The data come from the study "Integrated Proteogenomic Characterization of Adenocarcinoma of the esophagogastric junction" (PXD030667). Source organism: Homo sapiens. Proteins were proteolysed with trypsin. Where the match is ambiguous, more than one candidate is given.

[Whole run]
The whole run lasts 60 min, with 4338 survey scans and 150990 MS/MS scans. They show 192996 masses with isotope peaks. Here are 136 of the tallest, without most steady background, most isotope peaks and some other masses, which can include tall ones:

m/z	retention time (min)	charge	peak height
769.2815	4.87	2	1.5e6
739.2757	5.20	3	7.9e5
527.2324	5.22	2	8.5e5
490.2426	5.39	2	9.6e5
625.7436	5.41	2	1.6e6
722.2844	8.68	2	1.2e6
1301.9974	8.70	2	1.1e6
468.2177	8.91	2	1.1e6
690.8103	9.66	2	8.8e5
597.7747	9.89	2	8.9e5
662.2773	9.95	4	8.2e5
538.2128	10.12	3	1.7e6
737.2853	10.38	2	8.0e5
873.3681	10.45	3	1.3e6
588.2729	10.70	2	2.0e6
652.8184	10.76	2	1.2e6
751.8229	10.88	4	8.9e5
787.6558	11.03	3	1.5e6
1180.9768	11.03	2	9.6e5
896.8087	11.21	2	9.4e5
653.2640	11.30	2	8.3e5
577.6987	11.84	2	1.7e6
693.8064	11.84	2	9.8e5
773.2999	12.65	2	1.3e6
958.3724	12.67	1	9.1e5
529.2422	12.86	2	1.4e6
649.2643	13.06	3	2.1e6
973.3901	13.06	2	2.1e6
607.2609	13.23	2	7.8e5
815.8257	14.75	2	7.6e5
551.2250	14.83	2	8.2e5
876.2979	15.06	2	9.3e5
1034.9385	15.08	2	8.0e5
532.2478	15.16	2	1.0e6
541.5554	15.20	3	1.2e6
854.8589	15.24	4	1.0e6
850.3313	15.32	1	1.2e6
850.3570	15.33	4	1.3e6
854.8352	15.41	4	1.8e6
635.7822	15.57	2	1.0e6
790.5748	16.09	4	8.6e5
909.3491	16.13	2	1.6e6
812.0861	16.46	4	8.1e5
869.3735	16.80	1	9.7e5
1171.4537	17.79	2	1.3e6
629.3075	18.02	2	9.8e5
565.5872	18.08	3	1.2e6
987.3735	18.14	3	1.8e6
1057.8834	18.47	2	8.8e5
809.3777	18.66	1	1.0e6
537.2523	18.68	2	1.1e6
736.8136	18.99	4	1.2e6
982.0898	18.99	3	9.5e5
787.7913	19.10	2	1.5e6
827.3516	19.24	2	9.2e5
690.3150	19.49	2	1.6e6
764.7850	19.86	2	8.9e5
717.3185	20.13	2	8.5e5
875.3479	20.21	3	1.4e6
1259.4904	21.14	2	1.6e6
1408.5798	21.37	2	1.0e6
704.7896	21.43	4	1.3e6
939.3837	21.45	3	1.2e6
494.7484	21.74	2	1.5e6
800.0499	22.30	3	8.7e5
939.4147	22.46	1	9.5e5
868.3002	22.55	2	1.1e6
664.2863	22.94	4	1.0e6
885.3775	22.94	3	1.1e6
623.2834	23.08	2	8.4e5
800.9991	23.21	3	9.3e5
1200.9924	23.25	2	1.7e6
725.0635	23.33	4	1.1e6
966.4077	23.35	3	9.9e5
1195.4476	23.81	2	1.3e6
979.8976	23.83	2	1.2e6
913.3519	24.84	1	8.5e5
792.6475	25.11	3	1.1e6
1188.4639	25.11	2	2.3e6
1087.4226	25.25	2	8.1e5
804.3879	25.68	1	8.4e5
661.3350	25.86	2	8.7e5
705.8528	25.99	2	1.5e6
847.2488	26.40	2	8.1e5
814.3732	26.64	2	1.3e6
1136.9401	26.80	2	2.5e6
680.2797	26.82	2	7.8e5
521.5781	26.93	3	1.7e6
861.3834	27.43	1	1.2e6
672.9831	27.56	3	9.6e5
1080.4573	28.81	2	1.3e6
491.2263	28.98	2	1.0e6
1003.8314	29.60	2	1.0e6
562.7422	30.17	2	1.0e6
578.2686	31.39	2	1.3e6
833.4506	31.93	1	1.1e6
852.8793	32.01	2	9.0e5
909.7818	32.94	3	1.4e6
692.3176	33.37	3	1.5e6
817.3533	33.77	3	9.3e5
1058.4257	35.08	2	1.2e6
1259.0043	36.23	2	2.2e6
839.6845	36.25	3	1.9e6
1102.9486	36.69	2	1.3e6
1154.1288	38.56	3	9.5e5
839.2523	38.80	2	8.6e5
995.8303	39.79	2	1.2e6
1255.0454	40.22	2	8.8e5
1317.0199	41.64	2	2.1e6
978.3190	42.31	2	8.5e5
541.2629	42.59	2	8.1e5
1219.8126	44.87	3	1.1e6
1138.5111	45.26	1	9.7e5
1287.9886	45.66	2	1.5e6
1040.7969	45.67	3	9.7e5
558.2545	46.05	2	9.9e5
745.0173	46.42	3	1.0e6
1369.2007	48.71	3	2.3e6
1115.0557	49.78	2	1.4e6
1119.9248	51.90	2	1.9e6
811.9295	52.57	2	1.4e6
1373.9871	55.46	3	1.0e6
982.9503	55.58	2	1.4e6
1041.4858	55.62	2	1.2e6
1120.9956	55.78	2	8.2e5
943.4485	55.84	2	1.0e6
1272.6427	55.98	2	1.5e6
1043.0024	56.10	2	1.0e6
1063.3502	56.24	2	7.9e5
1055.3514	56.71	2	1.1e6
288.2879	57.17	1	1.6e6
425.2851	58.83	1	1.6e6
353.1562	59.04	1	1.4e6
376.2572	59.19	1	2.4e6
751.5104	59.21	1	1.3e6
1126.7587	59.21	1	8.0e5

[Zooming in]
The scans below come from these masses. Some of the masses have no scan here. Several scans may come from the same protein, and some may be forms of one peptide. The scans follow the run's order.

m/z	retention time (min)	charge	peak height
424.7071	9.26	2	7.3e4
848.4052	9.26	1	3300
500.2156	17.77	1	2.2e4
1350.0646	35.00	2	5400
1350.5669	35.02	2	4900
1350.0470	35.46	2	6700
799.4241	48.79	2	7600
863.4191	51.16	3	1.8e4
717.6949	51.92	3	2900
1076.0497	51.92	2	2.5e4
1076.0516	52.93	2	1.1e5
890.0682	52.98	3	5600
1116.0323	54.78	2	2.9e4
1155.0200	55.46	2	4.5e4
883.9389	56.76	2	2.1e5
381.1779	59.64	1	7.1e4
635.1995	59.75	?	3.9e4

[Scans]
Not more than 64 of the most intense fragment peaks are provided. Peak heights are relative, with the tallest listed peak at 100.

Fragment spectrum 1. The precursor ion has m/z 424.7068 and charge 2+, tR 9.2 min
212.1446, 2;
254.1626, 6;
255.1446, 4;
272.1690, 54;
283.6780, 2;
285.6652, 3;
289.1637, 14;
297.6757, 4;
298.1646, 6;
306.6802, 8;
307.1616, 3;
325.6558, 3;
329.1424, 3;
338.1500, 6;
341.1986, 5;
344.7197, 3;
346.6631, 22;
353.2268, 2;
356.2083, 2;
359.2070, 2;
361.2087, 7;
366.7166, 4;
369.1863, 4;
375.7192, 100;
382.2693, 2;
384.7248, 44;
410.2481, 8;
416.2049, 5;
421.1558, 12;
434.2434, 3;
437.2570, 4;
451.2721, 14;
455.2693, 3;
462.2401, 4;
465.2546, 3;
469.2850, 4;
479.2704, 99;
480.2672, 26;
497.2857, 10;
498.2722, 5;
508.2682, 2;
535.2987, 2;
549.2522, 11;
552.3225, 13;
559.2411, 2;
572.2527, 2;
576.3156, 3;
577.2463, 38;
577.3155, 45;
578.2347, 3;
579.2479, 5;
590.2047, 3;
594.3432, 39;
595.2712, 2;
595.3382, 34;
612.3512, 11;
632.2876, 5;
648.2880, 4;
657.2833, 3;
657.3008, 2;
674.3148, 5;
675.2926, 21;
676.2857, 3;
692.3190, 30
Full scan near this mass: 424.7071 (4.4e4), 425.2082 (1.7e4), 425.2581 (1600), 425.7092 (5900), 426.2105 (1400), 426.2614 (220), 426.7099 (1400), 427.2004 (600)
Best hit: GVPRS[+79.9663]PR - secure
Source protein: KN motif and ankyrin repeat domain-containing protein 3 (KANK3, Q6NY19)
Fragment assignments: 375.7192 (precursor-H3PO4²⁺) | 479.2704 (b5-H3PO4) | 272.1690 (y2) | 594.3432 (y5-H3PO4) | 577.2463 (b5) | 692.3190 (y5) | 346.6631 (y5²⁺) | 675.2926 (y5-NH3) | 421.1558 (y3-H2O) | 549.2522 (a5) | 497.2857 (y4-H3PO4) | 410.2481 (b4) | 338.1500 (y5-NH3²⁺) | 674.3148 (y5-H2O) | 297.6757 (y5-H3PO4²⁺) | 255.1446 (y2-NH3) | 578.2347 (y4-NH3) | 329.1424 (b6-NH3²⁺) | 576.3156 (b6-H3PO4) | 559.2411 (b5-H2O) | 595.2712 (y4) | 353.2268 (int VPR)

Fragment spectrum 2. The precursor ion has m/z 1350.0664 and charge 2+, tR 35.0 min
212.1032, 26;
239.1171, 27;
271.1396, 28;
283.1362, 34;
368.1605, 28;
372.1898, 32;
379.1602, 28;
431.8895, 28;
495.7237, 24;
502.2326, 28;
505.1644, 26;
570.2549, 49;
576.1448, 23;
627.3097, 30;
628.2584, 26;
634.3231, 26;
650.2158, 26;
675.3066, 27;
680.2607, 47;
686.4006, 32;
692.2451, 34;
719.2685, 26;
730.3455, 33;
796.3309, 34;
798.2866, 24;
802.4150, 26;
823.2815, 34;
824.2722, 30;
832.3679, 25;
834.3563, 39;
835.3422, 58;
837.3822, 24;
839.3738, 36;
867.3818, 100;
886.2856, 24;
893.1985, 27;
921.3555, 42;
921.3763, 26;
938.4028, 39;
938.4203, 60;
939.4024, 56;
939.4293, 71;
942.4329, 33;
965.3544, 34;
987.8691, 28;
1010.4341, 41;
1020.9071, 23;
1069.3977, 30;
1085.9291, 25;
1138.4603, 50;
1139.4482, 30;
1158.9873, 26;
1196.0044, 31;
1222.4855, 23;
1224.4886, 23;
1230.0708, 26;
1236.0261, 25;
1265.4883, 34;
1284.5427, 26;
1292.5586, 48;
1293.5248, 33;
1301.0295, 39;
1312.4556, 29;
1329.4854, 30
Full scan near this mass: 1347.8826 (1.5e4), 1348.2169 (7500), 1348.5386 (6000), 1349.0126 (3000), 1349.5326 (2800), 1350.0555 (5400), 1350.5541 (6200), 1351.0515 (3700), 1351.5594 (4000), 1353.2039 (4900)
Best hit: AAQTES[+79.9663]PAEAPSLTQESSPGSMDGDR - probable
Source protein: KN motif and ankyrin repeat domain-containing protein 3 (KANK3, Q6NY19)
Fragment assignments: 867.3818 (b9-H3PO4) | 939.4293 (b10-H3PO4 isotope) | 938.4203 (b10-H3PO4) | 570.2549 (b6-H3PO4) | 680.2607 (y6) | 834.3563 (y8) | 965.3544 (b9) | 1265.4883 (y12) | 372.1898 (b4) | 271.1396 (b3) | 921.3763 (y9) | 650.2158 (b6-H2O) | 719.2685 (y7-H2O) | 832.3679 (y16²⁺)

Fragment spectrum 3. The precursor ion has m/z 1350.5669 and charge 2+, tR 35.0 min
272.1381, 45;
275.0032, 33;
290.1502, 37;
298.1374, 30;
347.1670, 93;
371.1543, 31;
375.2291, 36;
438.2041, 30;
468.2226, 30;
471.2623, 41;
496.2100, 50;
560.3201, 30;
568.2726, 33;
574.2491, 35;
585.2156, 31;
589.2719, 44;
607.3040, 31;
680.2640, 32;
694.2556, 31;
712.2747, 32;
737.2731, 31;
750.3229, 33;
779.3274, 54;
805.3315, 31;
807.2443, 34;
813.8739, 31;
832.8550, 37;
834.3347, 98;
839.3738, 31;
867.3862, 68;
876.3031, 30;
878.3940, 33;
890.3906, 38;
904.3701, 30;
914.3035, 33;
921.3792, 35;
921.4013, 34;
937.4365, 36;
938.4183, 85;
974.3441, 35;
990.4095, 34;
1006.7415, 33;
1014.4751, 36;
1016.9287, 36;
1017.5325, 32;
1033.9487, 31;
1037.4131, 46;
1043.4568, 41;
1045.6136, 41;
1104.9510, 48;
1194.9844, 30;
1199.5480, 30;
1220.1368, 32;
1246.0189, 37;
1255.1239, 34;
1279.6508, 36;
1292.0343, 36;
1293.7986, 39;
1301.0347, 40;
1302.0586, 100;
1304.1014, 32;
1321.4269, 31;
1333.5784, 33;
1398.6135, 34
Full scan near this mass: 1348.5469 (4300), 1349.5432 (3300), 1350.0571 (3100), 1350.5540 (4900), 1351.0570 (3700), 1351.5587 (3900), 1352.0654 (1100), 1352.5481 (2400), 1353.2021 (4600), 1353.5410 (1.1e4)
Best hit: AAQTESPAEAPSLTQES[+79.9663]SPGSMDGDR at M+1 - outside chance; AAQTES[+79.9663]PAEAPSLTQESSPGSMDGDR at M+1 - outside chance; AAQTESPAEAPSLTQESS[+79.9663]PGSMDGDR at M+1 - outside chance
Source protein: KN motif and ankyrin repeat domain-containing protein 3 (KANK3, Q6NY19), if the peptide is right
Fragment assignments (best match): 834.3347 (y8) | 347.1670 (y3) | 938.4183 (b10-H2O) | 867.3862 (b9-H2O) | 272.1381 (y2-H2O) | 290.1502 (y2) | 921.3792 (y9) | 990.4095 (y10-H3PO4) | 680.2640 (y6) | 298.1374 (int PAE)

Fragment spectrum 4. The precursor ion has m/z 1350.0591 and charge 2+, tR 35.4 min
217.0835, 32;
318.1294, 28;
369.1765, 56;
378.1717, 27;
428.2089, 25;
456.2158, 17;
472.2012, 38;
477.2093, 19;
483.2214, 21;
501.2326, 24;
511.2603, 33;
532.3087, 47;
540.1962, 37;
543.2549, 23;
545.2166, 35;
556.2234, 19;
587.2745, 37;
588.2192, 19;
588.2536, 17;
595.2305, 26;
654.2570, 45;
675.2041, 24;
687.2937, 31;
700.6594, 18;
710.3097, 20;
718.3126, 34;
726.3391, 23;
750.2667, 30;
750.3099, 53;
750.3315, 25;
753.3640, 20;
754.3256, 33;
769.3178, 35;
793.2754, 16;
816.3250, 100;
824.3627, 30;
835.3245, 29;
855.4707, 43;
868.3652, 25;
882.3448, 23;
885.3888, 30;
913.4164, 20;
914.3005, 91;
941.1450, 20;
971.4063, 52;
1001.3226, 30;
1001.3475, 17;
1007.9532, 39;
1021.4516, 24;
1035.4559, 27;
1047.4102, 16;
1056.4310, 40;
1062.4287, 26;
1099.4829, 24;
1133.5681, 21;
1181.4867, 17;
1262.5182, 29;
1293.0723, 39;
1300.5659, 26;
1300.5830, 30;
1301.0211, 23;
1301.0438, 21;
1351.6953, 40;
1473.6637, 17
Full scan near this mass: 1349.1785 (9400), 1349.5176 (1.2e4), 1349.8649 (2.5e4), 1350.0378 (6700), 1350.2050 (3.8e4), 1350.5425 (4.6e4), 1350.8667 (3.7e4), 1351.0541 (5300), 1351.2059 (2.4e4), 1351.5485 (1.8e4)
Best hit: AAQTESPAEAPSLTQESSPGS[+79.9663]MDGDR - uncertain
Source protein: KN motif and ankyrin repeat domain-containing protein 3 (KANK3, Q6NY19), if the peptide is right
Fragment assignments: 816.3250 (y8-H3PO4) | 914.3005 (y8) | 369.1765 (int PAEA) | 1056.4310 (y20²⁺) | 885.3888 (b9) | 318.1294 (int TES) | 1035.4559 (b11-H2O) | 868.3652 (b9-NH3) | 501.2326 (b5) | 483.2214 (b5-H2O) | 1001.3475 (y9) | 588.2536 (b6) | 1047.4102 (y20-H2O²⁺)

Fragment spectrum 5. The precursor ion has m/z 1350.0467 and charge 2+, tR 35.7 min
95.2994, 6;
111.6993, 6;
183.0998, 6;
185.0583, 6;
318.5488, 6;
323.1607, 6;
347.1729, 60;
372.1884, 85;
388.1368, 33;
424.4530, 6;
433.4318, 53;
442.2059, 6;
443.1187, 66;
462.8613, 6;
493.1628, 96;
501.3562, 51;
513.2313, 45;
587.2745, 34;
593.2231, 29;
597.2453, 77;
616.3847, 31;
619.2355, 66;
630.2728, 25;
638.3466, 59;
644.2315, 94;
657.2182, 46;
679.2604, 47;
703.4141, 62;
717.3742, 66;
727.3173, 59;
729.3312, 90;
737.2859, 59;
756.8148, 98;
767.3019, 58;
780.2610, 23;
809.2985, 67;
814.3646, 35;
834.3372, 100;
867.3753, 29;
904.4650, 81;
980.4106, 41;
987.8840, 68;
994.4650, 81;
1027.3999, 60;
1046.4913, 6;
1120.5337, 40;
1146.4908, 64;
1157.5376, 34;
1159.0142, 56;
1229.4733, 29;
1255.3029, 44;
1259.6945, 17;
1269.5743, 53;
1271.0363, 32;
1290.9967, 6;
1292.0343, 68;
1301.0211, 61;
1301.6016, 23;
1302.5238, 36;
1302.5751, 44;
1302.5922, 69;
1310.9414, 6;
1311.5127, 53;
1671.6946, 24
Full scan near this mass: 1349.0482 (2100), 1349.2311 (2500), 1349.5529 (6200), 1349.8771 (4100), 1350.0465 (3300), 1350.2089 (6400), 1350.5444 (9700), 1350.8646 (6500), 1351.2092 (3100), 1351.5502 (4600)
Best hit: AAQTESPAEAPSLTQESS[+79.9663]PGSMDGDR - uncertain; AAQTESPAEAPSLTQES[+79.9663]SPGSMDGDR - outside chance
Source protein: KN motif and ankyrin repeat domain-containing protein 3 (KANK3, Q6NY19), if the peptide is right
Fragment assignments (best match): 834.3372 (y8) | 372.1884 (b4) | 347.1729 (y3) | 737.2859 (y7) | 867.3753 (b9-H2O) | 593.2231 (y5)

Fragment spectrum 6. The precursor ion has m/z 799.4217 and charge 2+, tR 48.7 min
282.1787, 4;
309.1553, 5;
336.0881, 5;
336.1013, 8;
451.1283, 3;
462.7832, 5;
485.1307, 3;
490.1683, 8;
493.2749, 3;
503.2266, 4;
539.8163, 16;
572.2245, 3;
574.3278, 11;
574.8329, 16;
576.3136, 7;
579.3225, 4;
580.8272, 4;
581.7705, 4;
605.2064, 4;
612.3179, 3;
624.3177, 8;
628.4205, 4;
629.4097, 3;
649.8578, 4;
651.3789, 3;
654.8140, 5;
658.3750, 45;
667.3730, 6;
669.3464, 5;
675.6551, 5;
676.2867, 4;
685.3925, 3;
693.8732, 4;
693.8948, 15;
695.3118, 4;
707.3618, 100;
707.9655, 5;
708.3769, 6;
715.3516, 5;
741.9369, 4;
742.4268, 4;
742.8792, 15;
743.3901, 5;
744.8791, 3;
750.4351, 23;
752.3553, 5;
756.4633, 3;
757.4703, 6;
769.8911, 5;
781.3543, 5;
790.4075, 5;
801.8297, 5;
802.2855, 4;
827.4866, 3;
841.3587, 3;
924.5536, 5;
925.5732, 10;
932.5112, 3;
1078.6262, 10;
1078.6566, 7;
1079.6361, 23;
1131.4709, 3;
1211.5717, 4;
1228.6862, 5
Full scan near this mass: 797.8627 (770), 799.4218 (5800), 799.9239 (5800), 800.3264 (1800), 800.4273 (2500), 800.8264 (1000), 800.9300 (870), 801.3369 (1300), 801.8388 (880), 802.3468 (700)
Best hit: LAPAS[+79.9663]PGPAQLQLVR - secure
Source protein: KN motif and ankyrin repeat domain-containing protein 3 (KANK3, Q6NY19)
Fragment assignments: 707.3618 (y13²⁺) | 658.3750 (y13-H3PO4²⁺) | 750.4351 (precursor-H3PO4²⁺) | 539.8163 (y10²⁺) | 693.8948 (y14-H3PO4²⁺) | 742.8792 (y14²⁺) | 574.3278 (y11-H3PO4²⁺) | 1078.6262 (y10) | 490.1683 (int PAS[+79.9663]PG) | 576.3136 (b7-H3PO4) | 790.4075 (precursor-H2O²⁺) | 462.7832 (y8²⁺) | 924.5536 (y8) | 282.1787 (b3) | 1211.5717 (b12) | 651.3789 (int PAQLQL) | 756.4633 (y6)

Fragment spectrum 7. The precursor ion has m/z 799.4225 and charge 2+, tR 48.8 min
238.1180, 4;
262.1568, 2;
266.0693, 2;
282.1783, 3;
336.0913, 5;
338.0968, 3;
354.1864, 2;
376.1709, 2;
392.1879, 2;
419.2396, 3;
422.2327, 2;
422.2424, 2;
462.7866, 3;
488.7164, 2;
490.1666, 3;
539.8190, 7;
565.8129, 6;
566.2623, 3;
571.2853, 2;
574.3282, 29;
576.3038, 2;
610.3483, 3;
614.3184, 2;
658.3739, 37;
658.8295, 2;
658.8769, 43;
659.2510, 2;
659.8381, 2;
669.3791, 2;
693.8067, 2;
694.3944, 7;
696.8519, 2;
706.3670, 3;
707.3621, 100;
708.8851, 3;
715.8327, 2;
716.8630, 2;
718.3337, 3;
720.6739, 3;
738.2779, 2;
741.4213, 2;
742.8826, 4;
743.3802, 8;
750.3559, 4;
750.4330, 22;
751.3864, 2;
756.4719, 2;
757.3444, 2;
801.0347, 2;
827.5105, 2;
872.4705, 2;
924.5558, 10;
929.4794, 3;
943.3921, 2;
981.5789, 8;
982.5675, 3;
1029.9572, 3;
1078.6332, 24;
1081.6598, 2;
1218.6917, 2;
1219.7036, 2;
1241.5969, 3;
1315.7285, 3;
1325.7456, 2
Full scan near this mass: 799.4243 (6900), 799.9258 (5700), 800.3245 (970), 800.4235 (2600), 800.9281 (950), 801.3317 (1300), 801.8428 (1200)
Same precursor as scan 6 and at about the same time. Recurring here: that scan's b3, y6, y8, y8²⁺, y10, y10²⁺, y13²⁺ and y14²⁺.
Best hit: LAPAS[+79.9663]PGPAQLQLVR - secure
Source protein: KN motif and ankyrin repeat domain-containing protein 3 (KANK3, Q6NY19)
Fragment assignments: 707.3621 (y13²⁺) | 658.8769 (y13-H3PO4²⁺ isotope) | 658.3739 (y13-H3PO4²⁺) | 574.3282 (y11-H3PO4²⁺) | 1078.6332 (y10) | 750.4330 (precursor-H3PO4²⁺) | 924.5558 (y8) | 981.5789 (y9) | 539.8190 (y10²⁺) | 336.0913 (int PAS[+79.9663]) | 742.8826 (y14²⁺) | 462.7866 (y8²⁺) | 1315.7285 (y13-H3PO4) | 282.1783 (b3) | 490.1666 (int PAS[+79.9663]PG) | 576.3038 (b7-H3PO4) | 422.2424 (b5-H3PO4) | 1325.7456 (b14-H3PO4) | 827.5105 (y7) | 1219.7036 (y12-H3PO4 isotope) | 756.4719 (y6) | 614.3184 (y11-H2O²⁺) | 872.4705 (b10-H3PO4) | 658.8295 (y12²⁺) | 1218.6917 (y12-H3PO4)

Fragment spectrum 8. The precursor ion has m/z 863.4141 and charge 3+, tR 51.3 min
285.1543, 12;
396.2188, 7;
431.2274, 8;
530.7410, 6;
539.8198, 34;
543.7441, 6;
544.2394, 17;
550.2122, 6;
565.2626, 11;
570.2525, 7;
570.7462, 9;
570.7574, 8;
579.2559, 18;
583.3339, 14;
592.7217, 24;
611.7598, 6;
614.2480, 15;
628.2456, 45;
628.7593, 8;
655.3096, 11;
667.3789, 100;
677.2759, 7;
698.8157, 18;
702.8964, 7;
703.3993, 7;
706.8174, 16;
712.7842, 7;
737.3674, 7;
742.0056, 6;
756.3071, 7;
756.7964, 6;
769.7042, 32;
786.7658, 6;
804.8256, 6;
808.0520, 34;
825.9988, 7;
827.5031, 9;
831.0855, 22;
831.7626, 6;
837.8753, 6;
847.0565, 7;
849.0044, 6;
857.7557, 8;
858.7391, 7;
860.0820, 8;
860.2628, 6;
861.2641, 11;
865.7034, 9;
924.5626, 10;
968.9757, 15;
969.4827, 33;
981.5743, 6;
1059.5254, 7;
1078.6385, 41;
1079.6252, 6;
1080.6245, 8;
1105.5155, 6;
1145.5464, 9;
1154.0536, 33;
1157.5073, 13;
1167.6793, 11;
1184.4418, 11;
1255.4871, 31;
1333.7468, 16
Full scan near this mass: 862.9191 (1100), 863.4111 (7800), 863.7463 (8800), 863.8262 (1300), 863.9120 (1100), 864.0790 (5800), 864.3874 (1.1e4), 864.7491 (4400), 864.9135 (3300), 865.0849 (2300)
Best hit: GSGRS[+79.9663]S[+79.9663]PAPNLAPASPGPAQLQLVR - uncertain; GS[+79.9663]GRSS[+79.9663]PAPNLAPASPGPAQLQLVR - uncertain; GS[+79.9663]GRS[+79.9663]SPAPNLAPASPGPAQLQLVR - outside chance
Source protein: KN motif and ankyrin repeat domain-containing protein 3 (KANK3, Q6NY19)
Fragment assignments (best match): 667.3789 (y13²⁺) | 628.2456 (b12²⁺) | 1078.6385 (y10) | 539.8198 (y10²⁺) | 1255.4871 (b12) | 592.7217 (b11²⁺) | 579.2559 (b12-H3PO4²⁺) | 706.8174 (b15-H3PO4²⁺) | 1333.7468 (y13) | 583.3339 (y11²⁺) | 1157.5073 (b12-H3PO4) | 1184.4418 (b11) | 924.5626 (y8) | 827.5031 (y7) | 703.3993 (y14²⁺ isotope) | 396.2188 (int APNL) | 702.8964 (y14²⁺) | 543.7441 (b11-H3PO4²⁺) | 981.5743 (y9) | 860.2628 (b8)

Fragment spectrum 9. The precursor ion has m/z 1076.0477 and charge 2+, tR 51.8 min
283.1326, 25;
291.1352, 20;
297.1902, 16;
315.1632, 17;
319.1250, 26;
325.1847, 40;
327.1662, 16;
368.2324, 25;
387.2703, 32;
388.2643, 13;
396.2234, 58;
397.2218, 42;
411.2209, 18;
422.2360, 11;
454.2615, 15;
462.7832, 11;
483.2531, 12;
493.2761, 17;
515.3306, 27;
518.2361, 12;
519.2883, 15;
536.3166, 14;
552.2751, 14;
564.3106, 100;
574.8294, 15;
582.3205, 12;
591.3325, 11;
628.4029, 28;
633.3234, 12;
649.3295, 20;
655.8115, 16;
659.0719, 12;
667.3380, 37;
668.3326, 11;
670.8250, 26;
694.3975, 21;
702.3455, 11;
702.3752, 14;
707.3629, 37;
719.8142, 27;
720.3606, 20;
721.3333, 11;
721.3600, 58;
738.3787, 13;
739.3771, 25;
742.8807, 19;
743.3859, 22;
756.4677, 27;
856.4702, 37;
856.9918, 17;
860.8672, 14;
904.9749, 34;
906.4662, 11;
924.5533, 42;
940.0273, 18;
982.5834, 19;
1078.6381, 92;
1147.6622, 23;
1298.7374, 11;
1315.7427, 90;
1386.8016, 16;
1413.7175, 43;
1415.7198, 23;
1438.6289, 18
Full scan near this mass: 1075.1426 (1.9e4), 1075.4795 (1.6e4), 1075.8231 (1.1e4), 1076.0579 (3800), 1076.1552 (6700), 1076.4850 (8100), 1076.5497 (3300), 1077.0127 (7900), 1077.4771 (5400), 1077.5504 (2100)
Relative to scan 7, the neutral mass is about 553.25 Da heavier. Recurring here: that scan's y6, y8, y10, y13²⁺ and y14²⁺.
Best hit: SSPAPNLAPAS[+79.9663]PGPAQLQLVR - secure
Source protein: KN motif and ankyrin repeat domain-containing protein 3 (KANK3, Q6NY19)
Fragment assignments: 564.3106 (int PAPNLA) | 1078.6381 (y10) | 1315.7427 (y13-H3PO4) | 721.3600 (b8-NH3) | 396.2234 (int APNL) | 1413.7175 (y13) | 924.5533 (y8) | 325.1847 (int PNL) | 667.3380 (b7) | 707.3629 (y13²⁺) | 904.9749 (y17²⁺) | 387.2703 (y3) | 628.4029 (y5) | 756.4677 (y6) | 515.3306 (y4) | 1147.6622 (y11-H3PO4) | 743.3859 (y14²⁺ isotope) | 649.3295 (b7-H2O) | 720.3606 (b8-H2O) | 742.8807 (y14²⁺) | 940.0273 (y19-H3PO4²⁺) | 493.2761 (int PAPNL) | 1386.8016 (y14-H3PO4) | 738.3787 (b8) | 906.4662 (b10)

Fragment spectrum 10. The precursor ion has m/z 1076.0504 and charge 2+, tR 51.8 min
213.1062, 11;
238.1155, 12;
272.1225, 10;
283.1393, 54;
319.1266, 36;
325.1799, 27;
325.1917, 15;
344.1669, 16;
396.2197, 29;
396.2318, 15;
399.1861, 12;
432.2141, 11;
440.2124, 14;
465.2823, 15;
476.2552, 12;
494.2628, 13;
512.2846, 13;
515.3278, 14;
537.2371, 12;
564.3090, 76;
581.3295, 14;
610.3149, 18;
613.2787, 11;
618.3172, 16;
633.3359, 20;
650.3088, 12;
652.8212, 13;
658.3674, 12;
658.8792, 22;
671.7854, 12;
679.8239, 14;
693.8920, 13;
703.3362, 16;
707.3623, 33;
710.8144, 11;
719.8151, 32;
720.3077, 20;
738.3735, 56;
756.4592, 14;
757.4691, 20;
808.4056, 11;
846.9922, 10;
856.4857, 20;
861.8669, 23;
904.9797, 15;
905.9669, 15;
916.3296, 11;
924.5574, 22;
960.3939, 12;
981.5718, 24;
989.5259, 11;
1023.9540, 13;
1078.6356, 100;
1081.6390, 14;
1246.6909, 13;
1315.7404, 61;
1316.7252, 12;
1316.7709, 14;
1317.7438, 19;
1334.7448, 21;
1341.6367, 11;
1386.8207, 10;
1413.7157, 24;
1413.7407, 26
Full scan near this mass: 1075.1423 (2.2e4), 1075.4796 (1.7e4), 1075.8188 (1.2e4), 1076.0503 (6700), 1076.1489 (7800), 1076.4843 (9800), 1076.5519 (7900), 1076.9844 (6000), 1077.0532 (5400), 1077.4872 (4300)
Same precursor as scan 9 and at about the same time. Recurring here: scan 9's b8, y4, y8, y10, y13 and y13²⁺.
Best hit: SSPAPNLAPAS[+79.9663]PGPAQLQLVR - secure
Source protein: KN motif and ankyrin repeat domain-containing protein 3 (KANK3, Q6NY19)
Fragment assignments: 1078.6356 (y10) | 564.3090 (int PAPNLA) | 1315.7404 (y13-H3PO4) | 738.3735 (b8) | 283.1393 (int APN) | 707.3623 (y13²⁺) | 396.2197 (int APNL) | 981.5718 (y9) | 1413.7157 (y13) | 924.5574 (y8) | 515.3278 (y4) | 440.2124 (b5) | 693.8920 (y14-H3PO4²⁺) | 658.3674 (y13-H3PO4²⁺) | 650.3088 (b7-NH3) | 272.1225 (b3)

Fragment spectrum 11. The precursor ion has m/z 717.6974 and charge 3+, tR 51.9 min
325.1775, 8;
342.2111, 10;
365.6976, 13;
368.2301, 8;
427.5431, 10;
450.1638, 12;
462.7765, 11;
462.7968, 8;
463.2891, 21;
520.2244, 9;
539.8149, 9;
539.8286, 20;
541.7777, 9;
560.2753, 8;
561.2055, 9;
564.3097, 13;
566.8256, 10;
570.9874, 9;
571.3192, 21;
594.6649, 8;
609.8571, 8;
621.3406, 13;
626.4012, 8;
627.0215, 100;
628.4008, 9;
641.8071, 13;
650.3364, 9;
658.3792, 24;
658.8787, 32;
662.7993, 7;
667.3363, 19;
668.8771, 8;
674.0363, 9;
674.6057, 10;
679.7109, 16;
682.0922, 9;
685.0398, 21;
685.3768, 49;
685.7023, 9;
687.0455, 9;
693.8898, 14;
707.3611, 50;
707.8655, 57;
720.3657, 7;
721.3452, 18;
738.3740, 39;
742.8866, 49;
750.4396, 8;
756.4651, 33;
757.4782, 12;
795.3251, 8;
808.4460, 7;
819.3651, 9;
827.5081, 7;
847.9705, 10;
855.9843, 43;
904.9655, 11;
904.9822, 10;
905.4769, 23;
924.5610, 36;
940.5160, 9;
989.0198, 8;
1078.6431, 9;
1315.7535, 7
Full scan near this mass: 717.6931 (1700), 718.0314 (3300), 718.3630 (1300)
The same neutral mass as scan 9, in a different charge state and at about the same time. Recurring here: that scan's b7, b8, y6, y8, y10, y13²⁺, y14²⁺ and y17²⁺.
Best hit: SSPAPNLAPAS[+79.9663]PGPAQLQLVR - secure
Source protein: KN motif and ankyrin repeat domain-containing protein 3 (KANK3, Q6NY19)
Fragment assignments: 707.8655 (y13²⁺ isotope) | 707.3611 (y13²⁺) | 685.3768 (precursor-H3PO4³⁺ isotope) | 742.8866 (y14²⁺) | 855.9843 (y17-H3PO4²⁺) | 738.3740 (b8) | 924.5610 (y8) | 756.4651 (y6) | 658.8787 (y13-H3PO4²⁺ isotope) | 658.3792 (y13-H3PO4²⁺) | 685.0398 (precursor-H3PO4³⁺) | 539.8286 (y10²⁺) | 667.3363 (b7) | 721.3452 (b8-NH3) | 693.8898 (y14-H3PO4²⁺) | 564.3097 (int PAPNLA) | 462.7765 (y8²⁺) | 904.9822 (y17²⁺) | 650.3364 (y12-NH3²⁺) | 1078.6431 (y10) | 609.8571 (y12-H3PO4²⁺) | 989.0198 (y19²⁺) | 750.4396 (y15-H3PO4²⁺) | 1315.7535 (y13-H3PO4) | 827.5081 (y7) | 720.3657 (b8-H2O)

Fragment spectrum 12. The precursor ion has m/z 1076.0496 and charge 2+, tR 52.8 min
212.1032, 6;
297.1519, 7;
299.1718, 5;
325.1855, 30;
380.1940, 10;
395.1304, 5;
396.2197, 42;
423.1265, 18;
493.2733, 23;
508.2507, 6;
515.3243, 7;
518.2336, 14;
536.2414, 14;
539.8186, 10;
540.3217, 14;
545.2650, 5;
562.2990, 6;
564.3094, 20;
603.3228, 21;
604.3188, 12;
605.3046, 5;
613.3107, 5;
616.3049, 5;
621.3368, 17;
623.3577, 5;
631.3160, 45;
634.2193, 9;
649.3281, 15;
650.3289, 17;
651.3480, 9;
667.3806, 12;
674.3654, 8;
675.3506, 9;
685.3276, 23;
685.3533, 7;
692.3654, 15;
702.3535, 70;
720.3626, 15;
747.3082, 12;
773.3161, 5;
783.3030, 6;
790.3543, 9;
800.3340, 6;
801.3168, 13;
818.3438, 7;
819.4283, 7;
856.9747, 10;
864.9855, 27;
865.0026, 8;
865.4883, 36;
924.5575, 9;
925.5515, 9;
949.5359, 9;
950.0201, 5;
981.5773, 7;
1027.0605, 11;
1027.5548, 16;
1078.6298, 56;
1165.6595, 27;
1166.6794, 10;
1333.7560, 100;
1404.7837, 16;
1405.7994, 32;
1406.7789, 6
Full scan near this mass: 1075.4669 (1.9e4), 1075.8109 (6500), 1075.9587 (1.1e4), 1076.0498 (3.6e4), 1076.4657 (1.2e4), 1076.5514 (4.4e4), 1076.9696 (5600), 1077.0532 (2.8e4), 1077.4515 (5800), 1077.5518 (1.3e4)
Same precursor as scan 10. A modification may sit on another residue here, which would move the fragments between the two sites. Shared peaks include that scan's y4, y8, y9 and y10.
Best hit: SS[+79.9663]PAPNLAPASPGPAQLQLVR - uncertain; S[+79.9663]SPAPNLAPASPGPAQLQLVR - uncertain
Source protein: KN motif and ankyrin repeat domain-containing protein 3 (KANK3, Q6NY19)
Fragment assignments (best match): 1333.7560 (y13) | 1078.6298 (y10) | 396.2197 (int APNL) | 865.4883 (y17²⁺ isotope) | 325.1855 (int PNL) | 1165.6595 (y11) | 864.9855 (y17²⁺) | 493.2733 (int PAPNL) | 564.3094 (int PAPNLA) | 423.1265 (b4) | 1027.5548 (precursor-H3PO4²⁺ isotope) | 1404.7837 (y14) | 720.3626 (b8-H3PO4) | 649.3281 (b7-H3PO4) | 536.2414 (b6-H3PO4) | 801.3168 (b8-NH3) | 667.3806 (y13²⁺) | 747.3082 (b7) | 1027.0605 (precursor-H3PO4²⁺) | 539.8186 (y10²⁺) | 634.2193 (b6) | 924.5575 (y8) | 818.3438 (b8) | 515.3243 (y4) | 981.5773 (y9) | 297.1519 (int PAQ) | 800.3340 (b8-H2O) | 299.1718 (int NLA) | 395.1304 (a4)

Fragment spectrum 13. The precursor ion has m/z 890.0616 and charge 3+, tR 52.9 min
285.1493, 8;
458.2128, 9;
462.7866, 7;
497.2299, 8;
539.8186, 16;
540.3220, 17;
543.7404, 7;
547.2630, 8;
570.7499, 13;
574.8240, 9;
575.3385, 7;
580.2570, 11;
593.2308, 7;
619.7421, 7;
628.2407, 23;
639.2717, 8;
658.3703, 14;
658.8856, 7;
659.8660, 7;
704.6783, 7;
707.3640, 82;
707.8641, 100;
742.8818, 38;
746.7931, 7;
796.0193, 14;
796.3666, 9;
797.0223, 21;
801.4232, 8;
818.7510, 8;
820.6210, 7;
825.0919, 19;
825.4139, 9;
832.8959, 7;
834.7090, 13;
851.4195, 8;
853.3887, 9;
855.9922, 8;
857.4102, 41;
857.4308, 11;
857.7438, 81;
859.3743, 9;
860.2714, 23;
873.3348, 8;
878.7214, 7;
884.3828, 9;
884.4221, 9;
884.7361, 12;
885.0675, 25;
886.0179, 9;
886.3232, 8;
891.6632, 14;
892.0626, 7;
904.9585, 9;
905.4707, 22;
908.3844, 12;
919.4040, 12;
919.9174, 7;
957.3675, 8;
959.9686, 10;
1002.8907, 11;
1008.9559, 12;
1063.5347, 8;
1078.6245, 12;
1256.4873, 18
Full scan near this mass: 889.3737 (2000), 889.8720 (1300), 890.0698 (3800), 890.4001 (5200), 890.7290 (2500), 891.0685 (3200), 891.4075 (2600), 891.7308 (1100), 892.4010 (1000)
Best hit: GSGRS[+79.9663]S[+79.9663]PAPNLAPAS[+79.9663]PGPAQLQLVR - outside chance; GS[+79.9663]GRSS[+79.9663]PAPNLAPAS[+79.9663]PGPAQLQLVR - outside chance
Source protein: KN motif and ankyrin repeat domain-containing protein 3 (KANK3, Q6NY19), if the peptide is right
Fragment assignments (best match): 707.8641 (y13²⁺ isotope) | 707.3640 (y13²⁺) | 857.7438 (precursor-H3PO4³⁺ isotope) | 857.4102 (precursor-H3PO4³⁺) | 742.8818 (y14²⁺) | 860.2714 (b8) | 628.2407 (b12²⁺) | 540.3220 (y10²⁺ isotope) | 539.8186 (y10²⁺) | 658.3703 (y13-H3PO4²⁺) | 1078.6245 (y10) | 884.3828 (precursor-NH3³⁺) | 904.9585 (y17²⁺) | 855.9922 (y17-H3PO4²⁺) | 1063.5347 (y20-H2O²⁺) | 543.7404 (b11-H3PO4²⁺) | 462.7866 (y8²⁺) | 619.7421 (b12-NH3²⁺) | 746.7931 (b15-H3PO4²⁺)

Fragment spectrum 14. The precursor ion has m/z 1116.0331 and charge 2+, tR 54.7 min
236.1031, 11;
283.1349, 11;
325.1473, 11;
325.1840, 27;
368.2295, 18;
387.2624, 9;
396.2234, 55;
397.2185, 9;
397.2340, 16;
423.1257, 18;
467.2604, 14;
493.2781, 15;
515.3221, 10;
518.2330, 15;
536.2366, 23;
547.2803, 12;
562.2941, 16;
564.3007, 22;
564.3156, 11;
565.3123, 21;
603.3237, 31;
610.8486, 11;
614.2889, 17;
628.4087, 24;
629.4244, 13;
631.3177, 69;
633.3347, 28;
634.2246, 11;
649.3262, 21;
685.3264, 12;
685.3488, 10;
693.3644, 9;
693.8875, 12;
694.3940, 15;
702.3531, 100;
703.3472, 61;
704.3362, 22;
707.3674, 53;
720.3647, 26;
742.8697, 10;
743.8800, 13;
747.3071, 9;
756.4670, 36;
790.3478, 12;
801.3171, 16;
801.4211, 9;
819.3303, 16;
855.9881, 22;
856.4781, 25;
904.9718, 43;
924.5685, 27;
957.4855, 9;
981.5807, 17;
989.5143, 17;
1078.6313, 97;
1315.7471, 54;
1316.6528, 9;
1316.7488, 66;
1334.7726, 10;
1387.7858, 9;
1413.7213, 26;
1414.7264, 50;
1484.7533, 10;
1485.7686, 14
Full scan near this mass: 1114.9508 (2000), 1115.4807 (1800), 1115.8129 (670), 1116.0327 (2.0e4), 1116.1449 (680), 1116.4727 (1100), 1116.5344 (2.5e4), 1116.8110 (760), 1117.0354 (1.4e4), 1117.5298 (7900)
Compared with scan 10, this peptide measures about 79.97 Da heavier. The peaks in common include scan 10's y4, y8, y9, y10, y13 and y13²⁺.
Best hit: SS[+79.9663]PAPNLAPAS[+79.9663]PGPAQLQLVR - uncertain; S[+79.9663]SPAPNLAPAS[+79.9663]PGPAQLQLVR - uncertain
Source protein: KN motif and ankyrin repeat domain-containing protein 3 (KANK3, Q6NY19)
Fragment assignments (best match): 1078.6313 (y10) | 1316.7488 (y13-H3PO4 isotope) | 396.2234 (int APNL) | 1315.7471 (y13-H3PO4) | 707.3674 (y13²⁺) | 904.9718 (y17²⁺) | 756.4670 (y6) | 325.1840 (int PNL) | 924.5685 (y8) | 720.3647 (b8-H3PO4) | 1413.7213 (y13) | 628.4087 (y5) | 536.2366 (b6-H3PO4) | 855.9881 (y17-H3PO4²⁺) | 649.3262 (b7-H3PO4) | 423.1257 (b4) | 981.5807 (y9) | 801.3171 (b8-NH3) | 694.3940 (y14-H3PO4²⁺ isotope) | 493.2781 (int PAPNL) | 1485.7686 (y14 isotope) | 693.8875 (y14-H3PO4²⁺) | 325.1473 (b4-H3PO4) | 564.3156 (int PAPNLA) | 634.2246 (b6) | 1484.7533 (y14) | 515.3221 (y4) | 1316.6528 (y12) | 747.3071 (b7)

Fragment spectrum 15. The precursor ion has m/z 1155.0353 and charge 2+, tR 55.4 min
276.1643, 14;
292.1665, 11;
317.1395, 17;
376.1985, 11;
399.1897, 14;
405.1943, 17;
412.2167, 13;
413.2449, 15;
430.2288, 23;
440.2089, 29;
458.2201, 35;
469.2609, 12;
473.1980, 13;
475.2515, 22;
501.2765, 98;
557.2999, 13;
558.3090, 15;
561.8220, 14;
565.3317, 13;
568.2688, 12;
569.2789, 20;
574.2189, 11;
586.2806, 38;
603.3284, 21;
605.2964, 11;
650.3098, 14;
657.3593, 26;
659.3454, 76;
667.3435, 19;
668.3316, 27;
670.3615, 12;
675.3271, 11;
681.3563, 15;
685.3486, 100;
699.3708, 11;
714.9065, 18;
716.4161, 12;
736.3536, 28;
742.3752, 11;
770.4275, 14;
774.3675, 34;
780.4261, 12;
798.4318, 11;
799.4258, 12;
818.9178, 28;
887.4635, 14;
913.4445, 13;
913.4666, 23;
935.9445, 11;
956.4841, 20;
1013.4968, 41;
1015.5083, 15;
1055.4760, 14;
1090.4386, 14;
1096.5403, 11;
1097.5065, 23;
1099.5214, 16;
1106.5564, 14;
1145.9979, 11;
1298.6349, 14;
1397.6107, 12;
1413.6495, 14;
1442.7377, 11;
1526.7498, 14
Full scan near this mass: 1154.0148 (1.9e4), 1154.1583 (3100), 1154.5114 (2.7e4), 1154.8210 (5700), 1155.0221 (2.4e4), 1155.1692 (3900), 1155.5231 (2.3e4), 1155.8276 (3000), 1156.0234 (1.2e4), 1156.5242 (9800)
Best hit: SEGALQVLDGEVGS[+79.9663]LDGTPQTR - secure
Source protein: KN motif and ankyrin repeat domain-containing protein 3 (KANK3, Q6NY19)
Fragment assignments: 685.3486 (b7) | 501.2765 (y4) | 659.3454 (y6) | 1013.4968 (y10-H3PO4) | 586.2806 (b6) | 458.2201 (b5) | 774.3675 (y7) | 440.2089 (b5-H2O) | 913.4666 (b9) | 430.2288 (a5) | 956.4841 (y9-H3PO4) | 667.3435 (b7-H2O) | 1099.5214 (b11) | 276.1643 (y2) | 1526.7498 (y15-H3PO4) | 887.4635 (y8) | 1413.6495 (y14-H3PO4) | 1298.6349 (y13-H3PO4) | 780.4261 (b8-H2O) | 568.2688 (b6-H2O) | 798.4318 (b8)

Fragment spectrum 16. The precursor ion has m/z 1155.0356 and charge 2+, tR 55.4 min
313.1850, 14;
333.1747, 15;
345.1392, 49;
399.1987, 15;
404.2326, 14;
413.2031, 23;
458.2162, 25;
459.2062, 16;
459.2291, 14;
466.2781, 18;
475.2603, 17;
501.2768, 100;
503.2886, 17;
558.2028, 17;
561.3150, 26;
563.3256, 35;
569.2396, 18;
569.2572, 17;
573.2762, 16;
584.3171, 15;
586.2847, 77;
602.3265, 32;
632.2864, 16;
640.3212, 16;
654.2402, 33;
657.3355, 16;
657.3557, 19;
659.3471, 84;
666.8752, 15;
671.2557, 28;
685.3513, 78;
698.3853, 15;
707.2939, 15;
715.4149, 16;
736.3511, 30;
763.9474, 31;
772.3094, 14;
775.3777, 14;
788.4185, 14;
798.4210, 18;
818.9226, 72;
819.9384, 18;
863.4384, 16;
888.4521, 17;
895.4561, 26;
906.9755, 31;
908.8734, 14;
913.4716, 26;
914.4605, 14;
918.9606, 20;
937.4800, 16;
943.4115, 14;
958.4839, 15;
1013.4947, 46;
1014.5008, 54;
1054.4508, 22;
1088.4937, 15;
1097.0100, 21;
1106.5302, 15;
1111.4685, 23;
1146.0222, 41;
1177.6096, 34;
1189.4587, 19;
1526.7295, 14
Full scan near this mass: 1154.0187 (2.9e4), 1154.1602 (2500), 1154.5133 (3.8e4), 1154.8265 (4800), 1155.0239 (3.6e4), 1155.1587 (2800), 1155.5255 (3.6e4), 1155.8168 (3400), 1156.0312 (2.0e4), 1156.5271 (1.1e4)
Same precursor as scan 15 and at about the same time. Shared peaks include scan 15's b5, b6, b7, b8, b9, y4 and y6.
Best hit: SEGALQVLDGEVGS[+79.9663]LDGTPQTR - secure
Source protein: KN motif and ankyrin repeat domain-containing protein 3 (KANK3, Q6NY19)
Fragment assignments: 501.2768 (y4) | 659.3471 (y6) | 685.3513 (b7) | 586.2847 (b6) | 1014.5008 (y10-H3PO4 isotope) | 345.1392 (b4) | 1013.4947 (y10-H3PO4) | 1146.0222 (precursor-H2O²⁺) | 602.3265 (y5) | 913.4716 (b9) | 895.4561 (b9-H2O) | 458.2162 (b5) | 1111.4685 (y10) | 1054.4508 (y9) | 657.3557 (a7) | 798.4210 (b8) | 569.2572 (b6-NH3) | 584.3171 (y5-H2O) | 404.2326 (y3) | 1526.7295 (y15-H3PO4) | 313.1850 (int ALQ)

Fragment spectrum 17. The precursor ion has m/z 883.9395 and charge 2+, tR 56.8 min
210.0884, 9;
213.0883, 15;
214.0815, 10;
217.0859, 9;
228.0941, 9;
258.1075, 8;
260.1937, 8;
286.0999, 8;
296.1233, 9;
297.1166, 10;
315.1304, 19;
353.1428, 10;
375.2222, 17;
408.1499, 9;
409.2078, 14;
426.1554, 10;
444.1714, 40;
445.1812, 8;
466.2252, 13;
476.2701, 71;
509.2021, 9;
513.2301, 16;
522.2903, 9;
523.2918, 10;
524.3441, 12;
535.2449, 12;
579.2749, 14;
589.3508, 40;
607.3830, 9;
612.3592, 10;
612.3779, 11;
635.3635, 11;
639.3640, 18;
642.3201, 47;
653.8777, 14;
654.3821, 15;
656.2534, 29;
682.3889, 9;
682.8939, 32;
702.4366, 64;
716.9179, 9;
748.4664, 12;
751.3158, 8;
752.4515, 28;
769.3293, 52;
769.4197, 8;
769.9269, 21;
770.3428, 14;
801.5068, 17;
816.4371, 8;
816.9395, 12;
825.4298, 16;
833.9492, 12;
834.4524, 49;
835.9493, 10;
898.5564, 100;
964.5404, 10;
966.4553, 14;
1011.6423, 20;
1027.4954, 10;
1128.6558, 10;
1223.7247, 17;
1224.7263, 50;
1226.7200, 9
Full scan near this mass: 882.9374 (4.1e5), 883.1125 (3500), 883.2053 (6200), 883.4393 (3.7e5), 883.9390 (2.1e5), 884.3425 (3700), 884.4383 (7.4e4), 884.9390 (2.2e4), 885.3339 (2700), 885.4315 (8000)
Best hit: not identified

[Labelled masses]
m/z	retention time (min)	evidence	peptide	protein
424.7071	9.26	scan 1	GVPRS[+79.9663]PR	KANK3
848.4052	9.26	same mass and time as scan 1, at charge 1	GVPRS[+79.9663]PR	KANK3
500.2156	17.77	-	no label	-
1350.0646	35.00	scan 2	AAQTES[+79.9663]PAEAPSLTQESSPGSMDGDR	KANK3
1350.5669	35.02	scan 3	AAQTESPAEAPSLTQES[+79.9663]SPGSMDGDR at M+1 (only a guess)	KANK3, if the peptide is right
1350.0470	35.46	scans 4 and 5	AAQTESPAEAPSLTQESSPGS[+79.9663]MDGDR (uncertain)	KANK3, if the peptide is right
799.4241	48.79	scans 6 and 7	LAPAS[+79.9663]PGPAQLQLVR	KANK3
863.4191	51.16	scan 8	GSGRS[+79.9663]S[+79.9663]PAPNLAPASPGPAQLQLVR (site uncertain)	KANK3
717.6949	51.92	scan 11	SSPAPNLAPAS[+79.9663]PGPAQLQLVR	KANK3
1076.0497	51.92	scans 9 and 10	SSPAPNLAPAS[+79.9663]PGPAQLQLVR	KANK3
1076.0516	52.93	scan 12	SS[+79.9663]PAPNLAPASPGPAQLQLVR (site uncertain)	KANK3
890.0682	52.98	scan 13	GSGRS[+79.9663]S[+79.9663]PAPNLAPAS[+79.9663]PGPAQLQLVR (only a guess)	KANK3, if the peptide is right
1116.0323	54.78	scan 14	SS[+79.9663]PAPNLAPAS[+79.9663]PGPAQLQLVR (site uncertain)	KANK3
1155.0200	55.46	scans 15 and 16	SEGALQVLDGEVGS[+79.9663]LDGTPQTR	KANK3
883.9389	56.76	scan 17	no label	-
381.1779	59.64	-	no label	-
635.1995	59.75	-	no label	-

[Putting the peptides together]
- Scans 1, 2, 6, 7, 8, 9, 10, 11, 12, 14, 15 and 16: 6 peptides of KN motif and ankyrin repeat domain-containing protein 3 (KANK3, Q6NY19). These scans cover residues 156-187, 280-301 and 412-437 of its 821 residues. Scans 3, 4, 5 and 13 may belong here too.